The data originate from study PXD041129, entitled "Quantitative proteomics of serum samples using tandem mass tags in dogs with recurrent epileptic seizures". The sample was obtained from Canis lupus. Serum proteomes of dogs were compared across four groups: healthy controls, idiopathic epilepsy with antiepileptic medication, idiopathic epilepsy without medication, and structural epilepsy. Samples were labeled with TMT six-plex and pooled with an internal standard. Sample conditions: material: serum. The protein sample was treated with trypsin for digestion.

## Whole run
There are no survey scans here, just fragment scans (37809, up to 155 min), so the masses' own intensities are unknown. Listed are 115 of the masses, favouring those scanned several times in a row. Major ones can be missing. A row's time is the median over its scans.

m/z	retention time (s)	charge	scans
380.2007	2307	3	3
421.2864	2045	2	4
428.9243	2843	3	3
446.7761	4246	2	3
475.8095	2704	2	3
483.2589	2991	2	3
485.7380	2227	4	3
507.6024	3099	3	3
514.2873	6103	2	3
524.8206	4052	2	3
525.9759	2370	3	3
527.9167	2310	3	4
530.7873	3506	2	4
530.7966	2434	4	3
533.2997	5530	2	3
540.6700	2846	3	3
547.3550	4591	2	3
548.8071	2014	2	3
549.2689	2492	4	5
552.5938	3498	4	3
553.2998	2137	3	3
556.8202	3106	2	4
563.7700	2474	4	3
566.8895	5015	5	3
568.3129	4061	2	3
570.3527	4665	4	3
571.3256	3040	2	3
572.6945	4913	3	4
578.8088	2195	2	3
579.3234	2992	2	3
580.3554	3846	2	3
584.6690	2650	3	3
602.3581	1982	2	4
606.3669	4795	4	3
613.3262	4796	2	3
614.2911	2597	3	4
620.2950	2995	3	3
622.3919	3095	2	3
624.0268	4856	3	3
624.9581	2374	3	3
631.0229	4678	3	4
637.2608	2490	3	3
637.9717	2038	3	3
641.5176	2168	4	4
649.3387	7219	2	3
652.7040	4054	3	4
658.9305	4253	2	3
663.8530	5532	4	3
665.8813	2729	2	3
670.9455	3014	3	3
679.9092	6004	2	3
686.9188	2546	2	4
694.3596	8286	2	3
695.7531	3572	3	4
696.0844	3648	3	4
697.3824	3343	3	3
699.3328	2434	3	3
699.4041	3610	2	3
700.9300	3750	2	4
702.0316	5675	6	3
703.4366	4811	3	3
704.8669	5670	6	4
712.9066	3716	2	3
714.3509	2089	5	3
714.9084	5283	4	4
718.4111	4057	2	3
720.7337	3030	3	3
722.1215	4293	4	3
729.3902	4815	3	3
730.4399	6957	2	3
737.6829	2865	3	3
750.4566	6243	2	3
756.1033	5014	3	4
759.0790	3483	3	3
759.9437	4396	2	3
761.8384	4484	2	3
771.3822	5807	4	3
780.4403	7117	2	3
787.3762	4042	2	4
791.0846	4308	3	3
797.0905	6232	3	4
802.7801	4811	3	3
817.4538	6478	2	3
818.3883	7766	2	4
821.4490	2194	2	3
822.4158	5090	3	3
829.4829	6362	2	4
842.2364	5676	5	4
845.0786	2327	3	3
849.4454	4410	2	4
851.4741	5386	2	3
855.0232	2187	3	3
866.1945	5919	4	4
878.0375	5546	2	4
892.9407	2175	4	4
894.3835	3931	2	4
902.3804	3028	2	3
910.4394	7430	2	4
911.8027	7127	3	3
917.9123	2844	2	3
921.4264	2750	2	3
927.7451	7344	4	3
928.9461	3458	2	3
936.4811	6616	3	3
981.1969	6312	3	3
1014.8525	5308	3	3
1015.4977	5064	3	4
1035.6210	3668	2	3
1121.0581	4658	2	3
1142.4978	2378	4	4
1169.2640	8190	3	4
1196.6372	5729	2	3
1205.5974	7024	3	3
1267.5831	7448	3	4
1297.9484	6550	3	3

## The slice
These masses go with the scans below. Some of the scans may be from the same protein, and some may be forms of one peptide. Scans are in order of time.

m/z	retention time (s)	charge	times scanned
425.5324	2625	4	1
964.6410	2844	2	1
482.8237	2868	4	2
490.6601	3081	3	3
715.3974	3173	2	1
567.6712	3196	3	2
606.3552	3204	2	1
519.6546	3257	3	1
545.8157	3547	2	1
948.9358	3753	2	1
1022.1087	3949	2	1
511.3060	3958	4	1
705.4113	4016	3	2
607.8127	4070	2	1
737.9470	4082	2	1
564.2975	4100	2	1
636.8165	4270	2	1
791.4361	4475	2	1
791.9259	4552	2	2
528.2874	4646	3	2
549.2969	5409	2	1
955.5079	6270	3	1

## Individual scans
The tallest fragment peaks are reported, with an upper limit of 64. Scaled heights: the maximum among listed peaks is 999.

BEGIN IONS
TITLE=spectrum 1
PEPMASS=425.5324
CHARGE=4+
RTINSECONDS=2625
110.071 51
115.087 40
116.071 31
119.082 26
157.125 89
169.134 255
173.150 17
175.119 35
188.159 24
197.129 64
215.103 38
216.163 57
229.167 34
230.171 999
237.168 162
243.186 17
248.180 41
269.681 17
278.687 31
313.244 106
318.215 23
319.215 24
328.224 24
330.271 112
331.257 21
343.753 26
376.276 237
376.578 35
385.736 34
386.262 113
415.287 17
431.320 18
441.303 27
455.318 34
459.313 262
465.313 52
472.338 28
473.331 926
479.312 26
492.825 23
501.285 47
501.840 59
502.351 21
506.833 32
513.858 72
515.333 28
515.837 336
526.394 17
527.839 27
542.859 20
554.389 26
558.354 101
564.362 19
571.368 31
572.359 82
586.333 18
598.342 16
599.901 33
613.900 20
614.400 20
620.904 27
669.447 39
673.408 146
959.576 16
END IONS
Labelled peaks: y1 +K[TMT6plex] 376.28 | y2 +P 473.33 | y2++ 237.17 | y4 +PV 669.45 | y5++ +K[TMT6plex] 513.86 | y6++ +D 571.37 | y7++ +V 620.90 | b2 +TK[TMT6plex] 459.31 | b4 +VD 673.41 | b5++ +K[TMT6plex] 515.84 | b6++ +P 564.36 | b6+++ 376.58 | b7++ +V 613.90 | y2-H2O 455.32 | y3-H2O 554.39 | b2-H2O 441.30 | b5-H2O++ 506.83 | a2 431.32 | internal PV-CO 169.13 | internal PV 197.13 | internal VD 215.10 | internal K[TMT6plex]VD 572.36 | tag ion 230.17 | b7++ 13C 614.40
Candidate: TK[TMT6plex]VDK[TMT6plex]PVPK[TMT6plex]
Assignment confidence: 0.99
Source protein: a variant or close relative of Ig-like domain-containing protein (A0A8I3NT93)

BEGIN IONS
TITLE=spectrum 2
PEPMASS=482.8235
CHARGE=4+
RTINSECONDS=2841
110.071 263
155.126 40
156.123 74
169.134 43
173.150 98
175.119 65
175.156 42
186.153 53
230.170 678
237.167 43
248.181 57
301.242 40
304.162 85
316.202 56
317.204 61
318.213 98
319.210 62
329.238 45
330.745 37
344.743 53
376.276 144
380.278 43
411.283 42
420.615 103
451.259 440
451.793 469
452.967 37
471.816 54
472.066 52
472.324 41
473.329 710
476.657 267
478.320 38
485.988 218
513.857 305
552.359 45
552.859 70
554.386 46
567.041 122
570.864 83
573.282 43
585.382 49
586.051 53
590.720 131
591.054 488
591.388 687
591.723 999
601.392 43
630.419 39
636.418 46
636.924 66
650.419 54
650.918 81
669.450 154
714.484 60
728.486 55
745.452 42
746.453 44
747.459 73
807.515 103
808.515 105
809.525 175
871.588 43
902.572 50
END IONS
Relative to scan 1, this peptide measures about 229.16 Da heavier. The peaks in common include scan 1's y1, y2, y2++, y4 and y5++. Moved by the same mass, divided by the ion's charge: scan 1's b4 to 902.57, b5++ to 630.42, b6+++ to 452.97, b7++ to 728.49.
Labelled peaks: y1 +K[TMT6plex] 376.28 | y2 +P 473.33 | y2++ 237.17 | y4 +PV 669.45 | y5++ +K[TMT6plex] 513.86 | b2++ +[TMT6plex]-TK[TMT6plex] 344.74 | b4 +VD 902.57 | b4++ 451.79 | b5++ +K[TMT6plex] 630.42 | b5+++ 420.62 | b6+++ +P 452.97 | b7++ +V 728.49 | b7+++ 485.99 | y3-H2O 554.39 | prec-H2O++++ 478.32 | tag ion 230.17
Candidate: [TMT6plex]-TK[TMT6plex]VDK[TMT6plex]PVPK[TMT6plex]
Assignment confidence: 0.99
Source protein: a variant or close relative of Ig-like domain-containing protein (A0A8I3NT93)

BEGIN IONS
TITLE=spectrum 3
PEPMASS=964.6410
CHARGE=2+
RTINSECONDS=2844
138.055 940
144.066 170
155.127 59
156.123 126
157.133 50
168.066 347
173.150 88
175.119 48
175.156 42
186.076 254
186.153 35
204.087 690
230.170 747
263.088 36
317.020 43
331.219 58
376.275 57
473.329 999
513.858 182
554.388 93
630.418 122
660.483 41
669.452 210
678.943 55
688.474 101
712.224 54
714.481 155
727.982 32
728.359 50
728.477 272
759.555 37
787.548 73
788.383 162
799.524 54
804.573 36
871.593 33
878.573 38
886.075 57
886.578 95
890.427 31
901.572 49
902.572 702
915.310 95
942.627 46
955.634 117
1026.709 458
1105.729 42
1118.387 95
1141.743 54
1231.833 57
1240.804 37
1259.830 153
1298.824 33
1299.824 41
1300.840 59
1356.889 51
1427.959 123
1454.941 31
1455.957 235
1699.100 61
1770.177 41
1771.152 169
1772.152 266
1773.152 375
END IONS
The same neutral mass as scan 2, in a different charge state and at about the same time. The peaks in common include scan 2's b4, b5++, b7++, y1, y2, y4 and y5++.
Labelled peaks: y1 +K[TMT6plex] 376.28 | y2 +P 473.33 | y4 +PV 669.45 | y5 +K[TMT6plex] 1026.71 | y5++ 513.86 | y6 +D 1141.74 | y7 +V 1240.80 | y8++ +K[TMT6plex] 799.52 | b1 +[TMT6plex]-T 331.22 | b2 +K[TMT6plex] 688.47 | b3 +V 787.55 | b4 +D 902.57 | b5 +K[TMT6plex] 1259.83 | b5++ 630.42 | b6 +P 1356.89 | b6++ 678.94 | b7 +V 1455.96 | b7++ 728.48 | y3-H2O 554.39 | a2 660.48 | a3 759.56 | a5 1231.83 | a7 1427.96 | prec-H2O++ 955.63 | tag ion 230.17
Candidate: [TMT6plex]-TK[TMT6plex]VDK[TMT6plex]PVPK[TMT6plex]
Assignment confidence: 0.99
Source protein: a variant or close relative of Ig-like domain-containing protein (A0A8I3NT93)

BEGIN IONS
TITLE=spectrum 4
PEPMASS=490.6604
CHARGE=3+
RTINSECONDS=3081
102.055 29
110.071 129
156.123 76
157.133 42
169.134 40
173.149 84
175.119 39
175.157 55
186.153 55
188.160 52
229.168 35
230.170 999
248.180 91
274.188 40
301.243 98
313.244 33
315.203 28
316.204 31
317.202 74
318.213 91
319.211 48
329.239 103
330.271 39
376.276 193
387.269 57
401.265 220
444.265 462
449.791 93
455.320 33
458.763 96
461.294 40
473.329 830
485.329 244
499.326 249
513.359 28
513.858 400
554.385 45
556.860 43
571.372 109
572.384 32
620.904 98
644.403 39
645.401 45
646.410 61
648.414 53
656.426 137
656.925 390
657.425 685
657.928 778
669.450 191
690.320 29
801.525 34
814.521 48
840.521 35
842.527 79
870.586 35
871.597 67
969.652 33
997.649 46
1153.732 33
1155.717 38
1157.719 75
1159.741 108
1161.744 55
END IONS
Relative to scan 1, this peptide measures about 229.14 Da lighter. The peaks in common include that scan's y1, y2, y4, y5++ and y6++. Moved by the same mass, divided by the ion's charge: scan 1's b4 to 444.27 (b2 here), b5++ to 401.27 (b3++ here), b6++ to 449.79 (b4++ here), b7++ to 499.33 (b5++ here).
Labelled peaks: y1 +K[TMT6plex] 376.28 | y2 +P 473.33 | y4 +PV 669.45 | y5++ +K[TMT6plex] 513.86 | y6++ +D 571.37 | b1 +[TMT6plex]-V 329.24 | b2 +D 444.27 | b3 +K[TMT6plex] 801.53 | b3++ 401.27 | b4++ +P 449.79 | b5 +V 997.65 | b5++ 499.33 | y2-H2O 455.32 | y3-H2O 554.39 | a1 301.24 | a5 969.65 | tag ion 230.17
Candidate: [TMT6plex]-VDK[TMT6plex]PVPK[TMT6plex]
Assignment confidence: 0.99
Source protein: a variant or close relative of Ig-like domain-containing protein (A0A8I3NT93)

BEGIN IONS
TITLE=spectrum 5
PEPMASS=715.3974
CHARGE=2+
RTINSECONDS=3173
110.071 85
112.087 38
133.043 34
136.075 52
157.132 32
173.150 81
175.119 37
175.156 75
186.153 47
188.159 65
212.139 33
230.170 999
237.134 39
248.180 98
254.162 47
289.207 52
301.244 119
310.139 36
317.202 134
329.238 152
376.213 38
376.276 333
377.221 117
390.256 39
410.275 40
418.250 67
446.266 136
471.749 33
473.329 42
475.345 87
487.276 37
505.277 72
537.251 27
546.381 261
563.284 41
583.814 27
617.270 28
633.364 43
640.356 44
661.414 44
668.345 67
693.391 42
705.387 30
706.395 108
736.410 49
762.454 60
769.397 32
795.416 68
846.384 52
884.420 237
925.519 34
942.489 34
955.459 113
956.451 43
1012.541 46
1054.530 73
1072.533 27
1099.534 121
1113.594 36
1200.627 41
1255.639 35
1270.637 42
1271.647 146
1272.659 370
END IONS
Labelled peaks: y1 +K[TMT6plex] 376.28 | y2 +V 475.35 | y3 +A 546.38 | y4 +D 661.41 | y5 +T 762.45 | y6 +Y 925.52 | y7 +S 1012.54 | y8 +T 1113.59 | b1 +[TMT6plex]-S 317.20 | b2 +T 418.25 | b3 +S 505.28 | b4 +Y 668.35 | b5 +T 769.40 | b6 +D 884.42 | b7 +A 955.46 | b8 +V 1054.53 | b3-H2O 487.28 | a1 289.21 | a2 390.26 | prec-H2O++ 706.40 | imm. Y 136.08 | tag ion 230.17
Candidate: [TMT6plex]-STSYTDAVK[TMT6plex]
Assignment confidence: 0.99
Source protein: Ig-like domain-containing protein (A0A8I3NT93)

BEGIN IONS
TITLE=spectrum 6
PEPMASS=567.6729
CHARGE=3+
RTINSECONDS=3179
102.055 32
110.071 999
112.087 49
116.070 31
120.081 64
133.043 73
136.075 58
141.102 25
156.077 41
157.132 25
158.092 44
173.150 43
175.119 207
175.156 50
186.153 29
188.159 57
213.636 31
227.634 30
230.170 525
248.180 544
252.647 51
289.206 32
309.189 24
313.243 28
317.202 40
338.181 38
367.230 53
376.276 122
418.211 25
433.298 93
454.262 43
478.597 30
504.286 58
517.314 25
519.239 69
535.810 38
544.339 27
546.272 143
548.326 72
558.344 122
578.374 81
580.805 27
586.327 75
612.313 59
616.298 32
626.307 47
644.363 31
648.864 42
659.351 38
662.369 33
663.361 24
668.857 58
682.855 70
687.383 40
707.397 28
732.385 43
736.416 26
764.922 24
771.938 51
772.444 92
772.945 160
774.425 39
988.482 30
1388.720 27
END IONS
Labelled peaks: y1 +R 175.12 | y6 586.33 | y9++ +LVK[TMT6plex] 578.37 | b1 +[TMT6plex]-S 317.20 | b4 +GGD 546.27 | b5 +L 659.35 | b7++ +VK[TMT6plex] 558.34 | y1-NH3 158.09 | a1 289.21 | imm. R-NH3 112.09 | tag ion 230.17
Candidate: [TMT6plex]-SGGDLVK[TMT6plex]PGGSLR
Assignment confidence: 0.60
Other contenders: [TMT6plex]-SGGDLVK[TMT6plex]PGGSIR [0.35]
I/L variants: identical fragment masses.
Source protein: a variant or close relative of Ig-like domain-containing protein (A0A8I3NT93)

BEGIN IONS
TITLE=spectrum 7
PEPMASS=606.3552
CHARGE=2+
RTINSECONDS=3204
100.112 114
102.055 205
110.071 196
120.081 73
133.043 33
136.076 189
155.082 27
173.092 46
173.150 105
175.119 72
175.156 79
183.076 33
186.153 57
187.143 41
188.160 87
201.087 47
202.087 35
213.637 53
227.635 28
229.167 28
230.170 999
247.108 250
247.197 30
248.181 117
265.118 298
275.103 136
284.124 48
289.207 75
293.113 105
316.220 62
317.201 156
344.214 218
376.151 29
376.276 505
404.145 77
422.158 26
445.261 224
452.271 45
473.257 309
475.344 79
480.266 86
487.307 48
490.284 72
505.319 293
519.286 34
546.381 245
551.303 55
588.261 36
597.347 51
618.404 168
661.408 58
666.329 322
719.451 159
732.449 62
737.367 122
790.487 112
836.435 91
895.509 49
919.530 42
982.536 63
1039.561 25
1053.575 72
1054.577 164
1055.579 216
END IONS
Labelled peaks: y1 +K[TMT6plex] 376.28 | y2 +V 475.34 | y3 +A 546.38 | y4 +D 661.41 | y5 +A 732.45 | y6 +Y 895.51 | b1 +[TMT6plex]-S 317.20 | b2 +Y 480.27 | b3 +A 551.30 | b4 +D 666.33 | b5 +A 737.37 | b6 +V 836.44 | a1 289.21 | a2 452.27 | prec-H2O++ 597.35 | imm. Y 136.08 | tag ion 230.17
Candidate: [TMT6plex]-SYADAVK[TMT6plex]
Assignment confidence: 0.99
Source protein: a variant or close relative of Ig-like domain-containing protein (A0A8I3NT93)

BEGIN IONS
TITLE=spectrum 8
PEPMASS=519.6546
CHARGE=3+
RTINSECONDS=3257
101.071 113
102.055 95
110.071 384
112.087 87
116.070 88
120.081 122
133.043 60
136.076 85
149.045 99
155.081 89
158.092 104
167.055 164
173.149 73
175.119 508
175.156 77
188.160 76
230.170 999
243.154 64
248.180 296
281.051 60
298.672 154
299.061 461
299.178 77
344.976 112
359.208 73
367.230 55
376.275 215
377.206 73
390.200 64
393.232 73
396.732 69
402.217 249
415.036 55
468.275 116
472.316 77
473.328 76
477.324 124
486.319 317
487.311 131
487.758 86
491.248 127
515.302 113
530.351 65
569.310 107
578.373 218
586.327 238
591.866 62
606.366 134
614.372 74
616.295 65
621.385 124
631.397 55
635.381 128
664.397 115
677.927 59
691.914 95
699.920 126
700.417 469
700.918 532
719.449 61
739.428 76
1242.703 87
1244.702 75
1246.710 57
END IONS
Labelled peaks: y1 +R 175.12 | y6 586.33 | y9++ +LVK[TMT6plex] 578.37 | b2 +[TMT6plex]-GD 402.22 | b3 +L 515.30 | b4 +V 614.37 | b5++ +K[TMT6plex] 486.32 | b8++ +PGG 591.87 | b9++ +S 635.38 | b10++ +L 691.91 | y1-NH3 158.09 | y6-NH3 569.31 | a3 487.31 | imm. R-NH3 112.09 | tag ion 230.17
Candidate: [TMT6plex]-GDLVK[TMT6plex]PGGSLR
Assignment confidence: 0.60
Other contenders: [TMT6plex]-GDLVK[TMT6plex]PGGSIR [0.35]
I/L variants: identical fragment masses.
Source protein: a variant or close relative of Ig-like domain-containing protein (A0A8I3NT93)

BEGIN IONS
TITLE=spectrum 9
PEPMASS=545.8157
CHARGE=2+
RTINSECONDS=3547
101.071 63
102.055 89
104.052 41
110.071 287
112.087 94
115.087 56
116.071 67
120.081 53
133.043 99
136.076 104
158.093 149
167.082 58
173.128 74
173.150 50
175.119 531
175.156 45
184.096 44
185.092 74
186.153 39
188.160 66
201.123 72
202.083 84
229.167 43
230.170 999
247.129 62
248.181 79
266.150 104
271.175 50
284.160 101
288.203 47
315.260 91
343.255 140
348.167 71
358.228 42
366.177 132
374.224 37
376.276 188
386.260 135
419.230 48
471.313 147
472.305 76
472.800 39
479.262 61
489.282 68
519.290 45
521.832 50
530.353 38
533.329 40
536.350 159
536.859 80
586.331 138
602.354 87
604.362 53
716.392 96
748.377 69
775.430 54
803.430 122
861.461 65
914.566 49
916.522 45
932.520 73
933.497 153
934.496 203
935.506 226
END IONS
Labelled peaks: y1 +R 175.12 | y2 +L 288.20 | y4 +NS 489.28 | y6 +QM 748.38 | b1 +[TMT6plex]-L 343.26 | b2 +Q 471.31 | b3 +M 602.35 | b4 +N 716.39 | b5 +S 803.43 | b6 +L 916.52 | y1-NH3 158.09 | y2-NH3 271.18 | y6-NH3++ 366.18 | a1 315.26 | a5 775.43 | imm. Q 101.07 | imm. M 104.05 | imm. R-NH3 112.09 | tag ion 230.17
Candidate: [TMT6plex]-LQMNSLR
Assignment confidence: 0.98
Source protein: Ig-like domain-containing protein (A0A8I3NT93)

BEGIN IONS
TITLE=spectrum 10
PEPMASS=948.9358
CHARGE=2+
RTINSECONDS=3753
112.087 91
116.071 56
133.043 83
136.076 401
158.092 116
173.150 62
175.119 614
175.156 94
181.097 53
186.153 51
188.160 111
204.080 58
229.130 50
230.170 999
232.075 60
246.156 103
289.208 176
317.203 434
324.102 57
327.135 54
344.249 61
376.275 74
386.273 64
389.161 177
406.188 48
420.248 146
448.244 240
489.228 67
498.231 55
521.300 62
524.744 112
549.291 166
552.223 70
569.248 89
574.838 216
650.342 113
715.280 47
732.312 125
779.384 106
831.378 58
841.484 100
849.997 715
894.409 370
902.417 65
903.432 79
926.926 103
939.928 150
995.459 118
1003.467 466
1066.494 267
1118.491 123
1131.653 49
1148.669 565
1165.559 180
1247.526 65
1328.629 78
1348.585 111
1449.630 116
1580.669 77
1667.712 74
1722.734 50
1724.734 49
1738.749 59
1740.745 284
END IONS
Labelled peaks: y1 +R 175.12 | y2 +A 246.16 | y3 +C[Carbamidomethyl] 406.19 | y4 +Y 569.25 | y5 +Y 732.31 | y6 +V 831.38 | y7 +A 902.42 | y8 +T 1003.47 | y9 +D 1118.49 | y10 +E 1247.53 | y11 +T 1348.59 | y12 +T 1449.63 | y13 +M 1580.67 | b1 +[TMT6plex]-S 317.20 | b2 +M 448.24 | b3 +T 549.29 | b4 +T 650.34 | b5 +E 779.38 | b6 +D 894.41 | b7 +T 995.46 | b8 +A 1066.49 | b9 +V 1165.56 | b10 +Y 1328.63 | b13 +YC[Carbamidomethyl]A 1722.73 | y1-NH3 158.09 | y2-NH3 229.13 | y3-NH3 389.16 | y4-NH3 552.22 | y5-NH3 715.28 | a1 289.21 | a2 420.25 | a3 521.30 | prec-H2O++ 939.93 | internal C[Carbamidomethyl]A-CO 204.08 | internal C[Carbamidomethyl]A 232.08 | internal YC[Carbamidomethyl] 324.10 | internal YY 327.14 | imm. R-NH3 112.09 | imm. C(cam) 133.04 | imm. Y 136.08 | tag ion 230.17
Candidate: [TMT6plex]-SMTTEDTAVYYC[Carbamidomethyl]AR
Assignment confidence: 0.99
Source protein: a variant or close relative of Ig-like domain-containing protein (A0A8I3NT93)

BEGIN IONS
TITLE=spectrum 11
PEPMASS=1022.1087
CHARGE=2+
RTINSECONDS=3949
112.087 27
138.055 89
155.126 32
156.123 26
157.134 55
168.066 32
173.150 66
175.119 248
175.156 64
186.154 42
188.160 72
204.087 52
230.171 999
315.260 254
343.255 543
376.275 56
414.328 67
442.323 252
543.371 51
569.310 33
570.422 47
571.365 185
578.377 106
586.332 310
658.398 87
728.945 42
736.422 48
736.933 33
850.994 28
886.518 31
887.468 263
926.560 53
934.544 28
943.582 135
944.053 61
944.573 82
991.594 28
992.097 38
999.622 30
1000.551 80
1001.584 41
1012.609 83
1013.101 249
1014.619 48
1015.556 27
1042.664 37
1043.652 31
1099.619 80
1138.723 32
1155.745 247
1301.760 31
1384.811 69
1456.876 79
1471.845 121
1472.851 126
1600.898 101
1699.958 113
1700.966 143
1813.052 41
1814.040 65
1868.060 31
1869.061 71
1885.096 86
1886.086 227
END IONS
Labelled peaks: y1 +R 175.12 | y6 586.33 | y7 +K[TMT6plex] 943.58 | y8 +V 1042.66 | y9 +L 1155.75 | y9++ 578.38 | y12 +GGD 1384.81 | y13 +S 1471.85 | y13++ 736.42 | y14 +E 1600.90 | y15 +V 1699.96 | b1 +[TMT6plex]-L 343.26 | b2 +V 442.32 | b3 +E 571.37 | b4 +S 658.40 | b7 +GGD 887.47 | b8 +L 1000.55 | b9 +V 1099.62 | b10 +K[TMT6plex] 1456.88 | b10++ 728.95 | b15++ 934.54 | y6-NH3 569.31 | y7-NH3 926.56 | y9-NH3 1138.72 | a1 315.26 | a2 414.33 | a3 543.37 | prec-H2O++ 1012.61 | prec-NH3++ 1013.10 | internal LVK[TMT6plex] 570.42 | imm. R-NH3 112.09 | tag ion 230.17 | y13 13C 1472.85 | y15 13C 1700.97
Candidate: [TMT6plex]-LVESGGDLVK[TMT6plex]PGGSLR at M+1
Assignment confidence: 0.98
Source protein: a variant or close relative of Ig-like domain-containing protein (A0A8I3NT93)

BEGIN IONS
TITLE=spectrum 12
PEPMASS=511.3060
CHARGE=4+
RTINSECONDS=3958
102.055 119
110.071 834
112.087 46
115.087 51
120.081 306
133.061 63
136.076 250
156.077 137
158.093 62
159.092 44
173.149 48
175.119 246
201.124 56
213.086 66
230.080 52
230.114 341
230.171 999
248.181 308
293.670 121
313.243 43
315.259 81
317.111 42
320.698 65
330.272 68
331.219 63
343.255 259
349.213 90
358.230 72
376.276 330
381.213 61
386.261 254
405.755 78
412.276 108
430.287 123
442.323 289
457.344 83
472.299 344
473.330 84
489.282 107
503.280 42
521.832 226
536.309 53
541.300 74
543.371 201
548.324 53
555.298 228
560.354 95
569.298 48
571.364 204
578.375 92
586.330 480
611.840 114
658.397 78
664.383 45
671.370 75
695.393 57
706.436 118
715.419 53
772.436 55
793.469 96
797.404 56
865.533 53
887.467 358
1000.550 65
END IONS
Labelled peaks: y1 +R 175.12 | y5 489.28 | y6 +P 586.33 | y6++ 293.67 | y7++ +K[TMT6plex] 472.30 | y8++ +V 521.83 | y9++ +L 578.38 | b1 +[TMT6plex]-L 343.26 | b2 +V 442.32 | b3 +E 571.36 | b4 +S 658.40 | b5 +G 715.42 | b6 +G 772.44 | b7 +D 887.47 | b8 +L 1000.55 | y1-NH3 158.09 | a1 315.26 | a3 543.37 | internal SGGD 317.11 | imm. E 102.06 | imm. R-NH3 112.09 | tag ion 230.17
Candidate: [TMT6plex]-LVESGGDLVK[TMT6plex]PGGSLR
Assignment confidence: 0.60
Other contenders: [TMT6plex]-LVESGGDLVK[TMT6plex]PGGSIR [0.35]
I/L variants: identical fragment masses.
Source protein: a variant or close relative of Ig-like domain-containing protein (A0A8I3NT93)

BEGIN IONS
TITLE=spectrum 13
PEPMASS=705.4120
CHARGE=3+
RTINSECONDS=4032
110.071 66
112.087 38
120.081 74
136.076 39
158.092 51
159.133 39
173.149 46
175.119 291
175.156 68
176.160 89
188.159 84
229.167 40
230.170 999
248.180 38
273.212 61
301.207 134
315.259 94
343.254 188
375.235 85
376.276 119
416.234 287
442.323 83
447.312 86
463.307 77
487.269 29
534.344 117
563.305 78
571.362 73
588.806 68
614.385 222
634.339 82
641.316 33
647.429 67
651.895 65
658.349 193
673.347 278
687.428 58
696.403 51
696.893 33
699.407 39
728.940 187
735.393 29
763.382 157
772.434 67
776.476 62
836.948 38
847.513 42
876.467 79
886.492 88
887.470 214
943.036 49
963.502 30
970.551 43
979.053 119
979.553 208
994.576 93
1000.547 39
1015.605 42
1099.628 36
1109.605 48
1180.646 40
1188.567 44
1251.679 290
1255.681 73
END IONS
Labelled peaks: y1 +R 175.12 | y3 +SL 375.24 | y6 +PEG 658.35 | y7 +K[TMT6plex] 1015.61 | y9++ +LV 614.39 | y14++ 836.95 | y15++ +V 886.49 | b1 +[TMT6plex]-L 343.25 | b2 +V 442.32 | b3 +E 571.36 | b6 +SGG 772.43 | b7 +D 887.47 | b8 +L 1000.55 | b9 +V 1099.63 | b10++ +K[TMT6plex] 728.94 | b15++ 970.55 | y1-NH3 158.09 | y6-NH3 641.32 | a1 315.26 | prec-H2O+++ 699.41 | imm. R-NH3 112.09 | tag ion 230.17
Candidate: [TMT6plex]-LVESGGDLVK[TMT6plex]PEGSLR
Assignment confidence: 0.99
Source protein: Ig-like domain-containing protein (A0A8I3NT93)

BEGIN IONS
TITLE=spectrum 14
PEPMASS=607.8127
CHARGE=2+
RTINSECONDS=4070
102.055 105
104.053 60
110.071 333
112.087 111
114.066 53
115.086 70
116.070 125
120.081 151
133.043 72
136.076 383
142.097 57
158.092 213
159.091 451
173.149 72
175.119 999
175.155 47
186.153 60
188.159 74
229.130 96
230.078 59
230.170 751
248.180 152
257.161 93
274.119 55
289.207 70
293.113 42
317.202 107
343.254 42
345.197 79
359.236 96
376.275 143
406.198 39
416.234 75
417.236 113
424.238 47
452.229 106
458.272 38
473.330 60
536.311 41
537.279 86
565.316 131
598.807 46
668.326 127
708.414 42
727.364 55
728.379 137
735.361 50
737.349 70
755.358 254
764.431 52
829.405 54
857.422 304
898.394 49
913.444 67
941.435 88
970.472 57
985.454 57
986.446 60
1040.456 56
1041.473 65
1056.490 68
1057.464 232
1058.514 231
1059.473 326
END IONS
Labelled peaks: y1 +R 175.12 | y6 735.36 | b1 +[TMT6plex]-S 317.20 | b3 +YG 537.28 | b4 +M 668.33 | b5 +S 755.36 | b6 +W 941.44 | y1-NH3 158.09 | y2-NH3 257.16 | b5-H2O 737.35 | a1 289.21 | a5 727.36 | a6 913.44 | prec-H2O++ 598.81 | imm. M 104.05 | imm. R-NH3 112.09 | imm. Y 136.08 | imm. W 159.09 | tag ion 230.17
Candidate: [TMT6plex]-SYGMSWVR
Assignment confidence: 0.99
Source protein: a variant or close relative of Ig-like domain-containing protein (A0A8I3NT93)

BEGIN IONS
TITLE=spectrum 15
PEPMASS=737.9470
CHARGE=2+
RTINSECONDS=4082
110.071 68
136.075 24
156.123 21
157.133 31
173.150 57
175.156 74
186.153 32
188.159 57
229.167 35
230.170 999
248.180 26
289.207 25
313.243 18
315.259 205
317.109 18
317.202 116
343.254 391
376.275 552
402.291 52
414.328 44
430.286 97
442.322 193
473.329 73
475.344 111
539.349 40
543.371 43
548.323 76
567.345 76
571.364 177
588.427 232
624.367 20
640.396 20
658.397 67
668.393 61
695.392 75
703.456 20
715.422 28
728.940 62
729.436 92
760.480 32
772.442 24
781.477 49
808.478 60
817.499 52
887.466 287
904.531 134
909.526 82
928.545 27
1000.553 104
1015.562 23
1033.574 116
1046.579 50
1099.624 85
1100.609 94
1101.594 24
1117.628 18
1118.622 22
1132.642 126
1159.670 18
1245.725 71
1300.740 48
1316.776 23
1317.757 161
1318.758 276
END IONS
Compared with scan 13, the neutral mass is about 639.33 Da lighter. The peaks in common include scan 13's b1, b2, b3, b6, b7, b8 and b9. Shifted by that mass: scan 13's y7 to 376.28 (y1 here).
Labelled peaks: y1 +K[TMT6plex] 376.28 | y2 +V 475.34 | y3 +L 588.43 | y4 +D 703.46 | y5 +G 760.48 | y6 +G 817.50 | y7 +S 904.53 | y8 +E 1033.57 | y9 +V 1132.64 | b1 +[TMT6plex]-L 343.25 | b2 +V 442.32 | b3 +E 571.36 | b4 +S 658.40 | b5 +G 715.42 | b6 +G 772.44 | b7 +D 887.47 | b8 +L 1000.55 | b9 +V 1099.62 | y8-H2O 1015.56 | a1 315.26 | a2 414.33 | a3 543.37 | prec-H2O++ 728.94 | prec-NH3++ 729.44 | internal SGGD 317.11 | tag ion 230.17
Candidate: [TMT6plex]-LVESGGDLVK[TMT6plex]
Assignment confidence: 0.99
Source protein: Ig-like domain-containing protein (A0A8I3NT93)

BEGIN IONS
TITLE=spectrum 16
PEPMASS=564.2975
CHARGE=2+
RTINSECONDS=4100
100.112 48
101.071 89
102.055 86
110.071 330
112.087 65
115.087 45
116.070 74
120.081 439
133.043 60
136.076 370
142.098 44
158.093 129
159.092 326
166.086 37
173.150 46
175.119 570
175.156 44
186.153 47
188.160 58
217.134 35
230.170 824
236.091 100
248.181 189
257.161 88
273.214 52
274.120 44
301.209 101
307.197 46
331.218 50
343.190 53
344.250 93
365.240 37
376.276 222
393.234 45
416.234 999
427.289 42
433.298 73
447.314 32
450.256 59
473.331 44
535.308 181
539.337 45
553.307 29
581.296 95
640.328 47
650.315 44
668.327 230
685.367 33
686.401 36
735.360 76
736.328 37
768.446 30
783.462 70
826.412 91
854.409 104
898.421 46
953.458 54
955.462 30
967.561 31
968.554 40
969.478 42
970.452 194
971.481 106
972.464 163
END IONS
Relative to scan 14, the neutral mass is about 87.03 Da lighter. Shared peaks include that scan's y1 and y6. Shifted by that mass: scan 14's b3 to 450.26 (b2 here), b4 to 581.30 (b3 here), b5 to 668.33 (b4 here), b6 to 854.41 (b5 here).
Labelled peaks: y1 +R 175.12 | y6 735.36 | b1 +[TMT6plex]-Y 393.23 | b2 +G 450.26 | b3 +M 581.30 | b4 +S 668.33 | b5 +W 854.41 | y1-NH3 158.09 | y2-NH3 257.16 | b4-H2O 650.32 | a1 365.24 | a4 640.33 | a5 826.41 | imm. R-NH3 112.09 | imm. Y 136.08 | imm. W 159.09 | tag ion 230.17
Candidate: [TMT6plex]-YGMSWVR
Assignment confidence: 0.99
Source protein: a variant or close relative of Ig-like domain-containing protein (A0A8I3NT93)

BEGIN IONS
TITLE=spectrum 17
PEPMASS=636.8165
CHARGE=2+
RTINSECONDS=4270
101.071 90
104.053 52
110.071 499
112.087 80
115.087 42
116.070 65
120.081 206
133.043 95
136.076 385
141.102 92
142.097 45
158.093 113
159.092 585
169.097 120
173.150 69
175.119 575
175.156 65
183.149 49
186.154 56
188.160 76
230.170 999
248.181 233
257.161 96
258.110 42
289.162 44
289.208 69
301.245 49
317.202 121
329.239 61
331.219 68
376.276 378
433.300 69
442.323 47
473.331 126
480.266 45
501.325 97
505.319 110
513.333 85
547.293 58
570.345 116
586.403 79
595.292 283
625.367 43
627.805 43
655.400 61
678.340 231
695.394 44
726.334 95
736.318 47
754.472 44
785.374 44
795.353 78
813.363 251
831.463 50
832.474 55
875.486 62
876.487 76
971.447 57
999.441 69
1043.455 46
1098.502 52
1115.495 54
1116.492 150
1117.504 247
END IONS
Labelled peaks: y1 +R 175.12 | y5 678.34 | b1 +[TMT6plex]-S 317.20 | b2 +Y 480.27 | b3 +D 595.29 | b4 +M 726.33 | b5 +S 813.36 | b6 +W 999.44 | y1-NH3 158.09 | y2-NH3 257.16 | b5-H2O 795.35 | a1 289.21 | a5 785.37 | a6 971.45 | prec-H2O++ 627.81 | imm. M 104.05 | imm. R-NH3 112.09 | imm. Y 136.08 | imm. W 159.09 | tag ion 230.17
Candidate: [TMT6plex]-SYDMSWVR
Assignment confidence: 0.99
Source protein: Ig-like domain-containing protein (A0A8I3NT93)

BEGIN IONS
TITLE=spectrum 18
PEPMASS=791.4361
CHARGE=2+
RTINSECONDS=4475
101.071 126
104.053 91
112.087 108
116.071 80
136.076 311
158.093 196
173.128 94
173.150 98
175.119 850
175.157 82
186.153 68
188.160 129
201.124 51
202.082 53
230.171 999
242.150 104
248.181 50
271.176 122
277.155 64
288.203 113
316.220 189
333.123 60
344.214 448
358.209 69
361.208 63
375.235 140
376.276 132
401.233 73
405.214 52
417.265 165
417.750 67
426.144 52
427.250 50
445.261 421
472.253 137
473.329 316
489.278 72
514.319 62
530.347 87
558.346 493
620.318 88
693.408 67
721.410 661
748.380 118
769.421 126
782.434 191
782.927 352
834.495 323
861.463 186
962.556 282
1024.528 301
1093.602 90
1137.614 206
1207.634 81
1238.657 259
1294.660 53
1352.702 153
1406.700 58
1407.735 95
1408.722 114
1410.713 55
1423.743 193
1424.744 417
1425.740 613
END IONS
Relative to scan 9, this peptide measures about 491.24 Da heavier. Recurring here: that scan's y1, y2, y4 and y6. Moved by the same mass: scan 9's b1 to 834.50 (b5 here), b2 to 962.56 (b6 here), b3 to 1093.60 (b7 here), b4 to 1207.63 (b8 here), b5 to 1294.66 (b9 here).
Labelled peaks: y1 +R 175.12 | y2 +L 288.20 | y3 +S 375.24 | y4 +N 489.28 | y5 +M 620.32 | y6 +Q 748.38 | y7 +L 861.46 | y8 +Y 1024.53 | y9 +L 1137.61 | y10 +T 1238.66 | b1 +[TMT6plex]-N 344.21 | b2 +T 445.26 | b3 +L 558.35 | b4 +Y 721.41 | b5 +L 834.50 | b6 +Q 962.56 | b7 +M 1093.60 | b8 +N 1207.63 | b9 +S 1294.66 | y1-NH3 158.09 | y2-NH3 271.18 | y3-NH3 358.21 | y4-NH3 472.25 | b2-H2O 427.25 | a1 316.22 | a2 417.27 | a3 530.35 | prec-H2O++ 782.43 | prec-NH3++ 782.93 | internal SL-CO 173.13 | internal SL 201.12 | internal NS 202.08 | internal LQ 242.15 | internal LY 277.16 | internal MNS 333.12 | internal YLQ 405.21 | imm. Q 101.07 | imm. M 104.05 | imm. R-NH3 112.09 | imm. Y 136.08 | tag ion 230.17
Candidate: [TMT6plex]-NTLYLQMNSLR
Assignment confidence: 0.99
Source protein: Ig-like domain-containing protein (A0A8I3NT93)

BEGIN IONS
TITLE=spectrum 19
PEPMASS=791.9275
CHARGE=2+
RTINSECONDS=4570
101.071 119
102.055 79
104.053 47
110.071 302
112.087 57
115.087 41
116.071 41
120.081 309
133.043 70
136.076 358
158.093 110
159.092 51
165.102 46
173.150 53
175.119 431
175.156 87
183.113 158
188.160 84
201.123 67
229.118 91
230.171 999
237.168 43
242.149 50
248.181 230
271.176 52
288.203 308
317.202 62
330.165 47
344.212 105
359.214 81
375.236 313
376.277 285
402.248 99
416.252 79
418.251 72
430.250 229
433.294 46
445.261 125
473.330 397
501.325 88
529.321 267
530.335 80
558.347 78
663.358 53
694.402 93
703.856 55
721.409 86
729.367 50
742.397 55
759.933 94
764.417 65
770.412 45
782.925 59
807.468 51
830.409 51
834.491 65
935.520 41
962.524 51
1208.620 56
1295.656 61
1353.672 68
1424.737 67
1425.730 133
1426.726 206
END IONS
Against scan 18, this peptide measures about 0.98 Da heavier. Recurring here: scan 18's b1, b2, b3, b4, b5, y1, y2 and y3. Shifted by that mass: that scan's b8 to 1208.62, b9 to 1295.66.
Labelled peaks: y1 +R 175.12 | y2 +L 288.20 | y3 +S 375.24 | b1 +[TMT6plex]-N 344.21 | b2 +T 445.26 | b3 +L 558.35 | b4 +Y 721.41 | b5 +L 834.49 | b8 +QMN[Deamidated] 1208.62 | b9 +S 1295.66 | y1-NH3 158.09 | y2-NH3 271.18 | prec-H2O++ 782.93 | imm. Q 101.07 | imm. M 104.05 | imm. R-NH3 112.09 | imm. Y 136.08 | tag ion 230.17
Candidate: [TMT6plex]-NTLYLQMN[Deamidated]SLR
Assignment confidence: 0.95
Source protein: Ig-like domain-containing protein (A0A8I3NT93)

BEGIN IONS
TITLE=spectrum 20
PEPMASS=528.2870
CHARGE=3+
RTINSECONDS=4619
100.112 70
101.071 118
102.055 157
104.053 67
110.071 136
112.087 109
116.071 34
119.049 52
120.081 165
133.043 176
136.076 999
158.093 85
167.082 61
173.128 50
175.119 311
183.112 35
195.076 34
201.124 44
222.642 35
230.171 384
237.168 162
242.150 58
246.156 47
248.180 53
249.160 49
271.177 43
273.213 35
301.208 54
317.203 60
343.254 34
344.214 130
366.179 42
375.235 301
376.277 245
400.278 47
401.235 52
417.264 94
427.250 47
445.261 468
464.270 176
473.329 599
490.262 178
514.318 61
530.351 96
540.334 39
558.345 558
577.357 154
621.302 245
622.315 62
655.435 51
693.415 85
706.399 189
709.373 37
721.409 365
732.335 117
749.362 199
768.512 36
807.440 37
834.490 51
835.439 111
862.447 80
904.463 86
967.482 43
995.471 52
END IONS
Same neutral mass as scan 19, in a different charge state. Shared peaks include scan 19's b1, b2, b3, b4, b5, y1 and y3.
Labelled peaks: y1 +R 175.12 | y3 +SL 375.24 | y4 +N[Deamidated] 490.26 | y5 +M 621.30 | y6 +Q 749.36 | y7 +L 862.45 | b1 +[TMT6plex]-N 344.21 | b2 +T 445.26 | b3 +L 558.35 | b4 +Y 721.41 | b5 +L 834.49 | y1-NH3 158.09 | y2-NH3 271.18 | y6-NH3 732.34 | y6-H2O++ 366.18 | b2-H2O 427.25 | b3-H2O 540.33 | a2 417.26 | a3 530.35 | a4 693.42 | internal SL-CO 173.13 | internal SL-H2O 183.11 | internal SL 201.12 | internal LQ 242.15 | imm. Q 101.07 | imm. M 104.05 | imm. R-NH3 112.09 | imm. Y 136.08 | tag ion 230.17
Candidate: [TMT6plex]-NTLYLQMN[Deamidated]SLR
Assignment confidence: 0.99
Source protein: Ig-like domain-containing protein (A0A8I3NT93)

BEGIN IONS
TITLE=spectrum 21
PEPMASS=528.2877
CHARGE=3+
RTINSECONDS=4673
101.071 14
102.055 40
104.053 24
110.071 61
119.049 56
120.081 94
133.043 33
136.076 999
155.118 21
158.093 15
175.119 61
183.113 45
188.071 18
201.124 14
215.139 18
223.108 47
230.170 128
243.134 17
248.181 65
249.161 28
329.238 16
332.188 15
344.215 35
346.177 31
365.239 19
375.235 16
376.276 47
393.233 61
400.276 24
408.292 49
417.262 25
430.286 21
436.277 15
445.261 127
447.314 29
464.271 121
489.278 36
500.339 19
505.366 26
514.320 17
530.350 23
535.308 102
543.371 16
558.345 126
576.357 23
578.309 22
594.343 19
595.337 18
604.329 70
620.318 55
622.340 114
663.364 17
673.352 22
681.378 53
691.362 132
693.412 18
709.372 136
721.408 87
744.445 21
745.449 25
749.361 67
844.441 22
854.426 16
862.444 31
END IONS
The same neutral mass as scan 19, at another charge, but 2 min later. A modification may sit on another residue here, which would move the fragments between the two sites. The peaks in common include scan 19's b1, b2, b3, b4, y1 and y3.
Labelled peaks: y1 +R 175.12 | y3 +SL 375.24 | y4 +N 489.28 | y5 +M 620.32 | y6 +Q[Deamidated] 749.36 | y7 +L 862.44 | b1 +[TMT6plex]-N 344.22 | b2 +T 445.26 | b3 +L 558.35 | b4 +Y 721.41 | y1-NH3 158.09 | y7-H2O 844.44 | a2 417.26 | a3 530.35 | a4 693.41 | internal SL-H2O 183.11 | internal SL 201.12 | internal TL 215.14 | internal LQ[Deamidated] 243.13 | imm. M 104.05 | imm. Y 136.08 | tag ion 230.17
Candidate: [TMT6plex]-NTLYLQ[Deamidated]MNSLR
Assignment confidence: 0.98
Source protein: Ig-like domain-containing protein (A0A8I3NT93)

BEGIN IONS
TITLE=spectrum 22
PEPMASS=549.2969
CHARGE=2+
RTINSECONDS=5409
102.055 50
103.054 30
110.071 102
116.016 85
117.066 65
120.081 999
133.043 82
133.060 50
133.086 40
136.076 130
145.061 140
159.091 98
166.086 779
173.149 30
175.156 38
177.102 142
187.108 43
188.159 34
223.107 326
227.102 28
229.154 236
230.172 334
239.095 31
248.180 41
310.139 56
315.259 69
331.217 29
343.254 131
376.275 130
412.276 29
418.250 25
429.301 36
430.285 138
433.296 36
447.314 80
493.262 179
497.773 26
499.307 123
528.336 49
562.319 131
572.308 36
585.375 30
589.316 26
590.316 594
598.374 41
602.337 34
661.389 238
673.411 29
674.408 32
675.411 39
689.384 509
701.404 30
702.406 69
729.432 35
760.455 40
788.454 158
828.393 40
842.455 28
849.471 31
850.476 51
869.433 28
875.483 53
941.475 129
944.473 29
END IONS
Labelled peaks: y1 +F 166.09 | y2 +G 223.11 | y3 +S 310.14 | b1 +[TMT6plex]-L 343.25 | b2 +S 430.29 | b3 +C[Carbamidomethyl] 590.32 | b4 +V 689.38 | b5 +V 788.45 | b6 +S 875.48 | b2-H2O 412.28 | b3-H2O 572.31 | a1 315.26 | a3 562.32 | a4 661.39 | a5 760.46 | internal SG-CO 117.07 | internal SG 145.06 | internal VS 187.11 | imm. F 120.08 | imm. C(cam) 133.04 | tag ion 230.17
Candidate: [TMT6plex]-LSC[Carbamidomethyl]VVSGF
Assignment confidence: 0.99
Source protein: Ig-like domain-containing protein (A0A8I3NT93)

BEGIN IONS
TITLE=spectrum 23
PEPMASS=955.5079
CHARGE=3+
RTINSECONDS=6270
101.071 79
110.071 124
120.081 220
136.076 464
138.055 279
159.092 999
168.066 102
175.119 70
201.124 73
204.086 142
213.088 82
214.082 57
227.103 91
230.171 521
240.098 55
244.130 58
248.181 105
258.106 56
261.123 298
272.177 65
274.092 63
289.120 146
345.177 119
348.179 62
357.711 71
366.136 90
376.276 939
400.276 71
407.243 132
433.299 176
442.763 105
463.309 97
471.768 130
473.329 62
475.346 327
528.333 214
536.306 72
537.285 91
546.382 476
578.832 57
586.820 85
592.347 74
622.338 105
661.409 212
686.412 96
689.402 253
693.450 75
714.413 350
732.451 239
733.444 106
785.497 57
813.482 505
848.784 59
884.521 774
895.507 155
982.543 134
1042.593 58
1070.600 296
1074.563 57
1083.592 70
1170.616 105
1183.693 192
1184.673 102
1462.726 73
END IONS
Labelled peaks: y1 +K[TMT6plex] 376.28 | y2 +V 475.35 | y3 +A 546.38 | y4 +D 661.41 | b2 +[TMT6plex]-GL 400.28 | b3 +Q 528.33 | b4 +W 714.41 | b5 +V 813.48 | b6 +A 884.52 | internal IS 201.12 | imm. Q 101.07 | imm. Y 136.08 | imm. W 159.09 | tag ion 230.17
Candidate: [TMT6plex]-GLQWVAYISSDGRSTSYTDAVK[TMT6plex] at M+2
Assignment confidence: 0.90
Source protein: Ig-like domain-containing protein (A0A8I3NT93)

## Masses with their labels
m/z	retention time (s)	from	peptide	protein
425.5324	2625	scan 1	TK[TMT6plex]VDK[TMT6plex]PVPK[TMT6plex]	a variant or close relative of Ig-like domain-containing protein (A0A8I3NT93)
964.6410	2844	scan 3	[TMT6plex]-TK[TMT6plex]VDK[TMT6plex]PVPK[TMT6plex]	a variant or close relative of Ig-like domain-containing protein (A0A8I3NT93)
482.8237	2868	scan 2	[TMT6plex]-TK[TMT6plex]VDK[TMT6plex]PVPK[TMT6plex]	a variant or close relative of Ig-like domain-containing protein (A0A8I3NT93)
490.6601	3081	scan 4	[TMT6plex]-VDK[TMT6plex]PVPK[TMT6plex]	a variant or close relative of Ig-like domain-containing protein (A0A8I3NT93)
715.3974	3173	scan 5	[TMT6plex]-STSYTDAVK[TMT6plex]	Ig-like domain-containing protein (A0A8I3NT93)
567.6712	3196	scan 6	[TMT6plex]-SGGDLVK[TMT6plex]PGGSLR (I or L uncertain)	a variant or close relative of Ig-like domain-containing protein (A0A8I3NT93)
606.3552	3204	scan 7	[TMT6plex]-SYADAVK[TMT6plex]	a variant or close relative of Ig-like domain-containing protein (A0A8I3NT93)
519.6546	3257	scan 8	[TMT6plex]-GDLVK[TMT6plex]PGGSLR (I or L uncertain)	a variant or close relative of Ig-like domain-containing protein (A0A8I3NT93)
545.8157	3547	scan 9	[TMT6plex]-LQMNSLR	Ig-like domain-containing protein (A0A8I3NT93)
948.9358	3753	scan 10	[TMT6plex]-SMTTEDTAVYYC[Carbamidomethyl]AR	a variant or close relative of Ig-like domain-containing protein (A0A8I3NT93)
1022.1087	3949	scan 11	[TMT6plex]-LVESGGDLVK[TMT6plex]PGGSLR at M+1	a variant or close relative of Ig-like domain-containing protein (A0A8I3NT93)
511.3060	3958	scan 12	[TMT6plex]-LVESGGDLVK[TMT6plex]PGGSLR (I or L uncertain)	a variant or close relative of Ig-like domain-containing protein (A0A8I3NT93)
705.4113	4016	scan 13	[TMT6plex]-LVESGGDLVK[TMT6plex]PEGSLR	Ig-like domain-containing protein (A0A8I3NT93)
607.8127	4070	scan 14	[TMT6plex]-SYGMSWVR	a variant or close relative of Ig-like domain-containing protein (A0A8I3NT93)
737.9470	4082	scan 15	[TMT6plex]-LVESGGDLVK[TMT6plex]	Ig-like domain-containing protein (A0A8I3NT93)
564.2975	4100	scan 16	[TMT6plex]-YGMSWVR	a variant or close relative of Ig-like domain-containing protein (A0A8I3NT93)
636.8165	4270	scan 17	[TMT6plex]-SYDMSWVR	Ig-like domain-containing protein (A0A8I3NT93)
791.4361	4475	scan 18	[TMT6plex]-NTLYLQMNSLR	Ig-like domain-containing protein (A0A8I3NT93)
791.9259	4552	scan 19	[TMT6plex]-NTLYLQMN[Deamidated]SLR	Ig-like domain-containing protein (A0A8I3NT93)
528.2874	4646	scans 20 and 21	[TMT6plex]-NTLYLQMN[Deamidated]SLR	Ig-like domain-containing protein (A0A8I3NT93)
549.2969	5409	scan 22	[TMT6plex]-LSC[Carbamidomethyl]VVSGF	Ig-like domain-containing protein (A0A8I3NT93)
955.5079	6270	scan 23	[TMT6plex]-GLQWVAYISSDGRSTSYTDAVK[TMT6plex] at M+2	Ig-like domain-containing protein (A0A8I3NT93)

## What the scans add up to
- Scans 1, 2, 3, 4, 5, 6, 7, 8, 9, 10, 11, 12, 13, 14, 15, 16, 17, 18, 19, 20, 21, 22 and 23: 17 peptides of Ig-like domain-containing protein (A0A8I3NT93) or of its close relatives.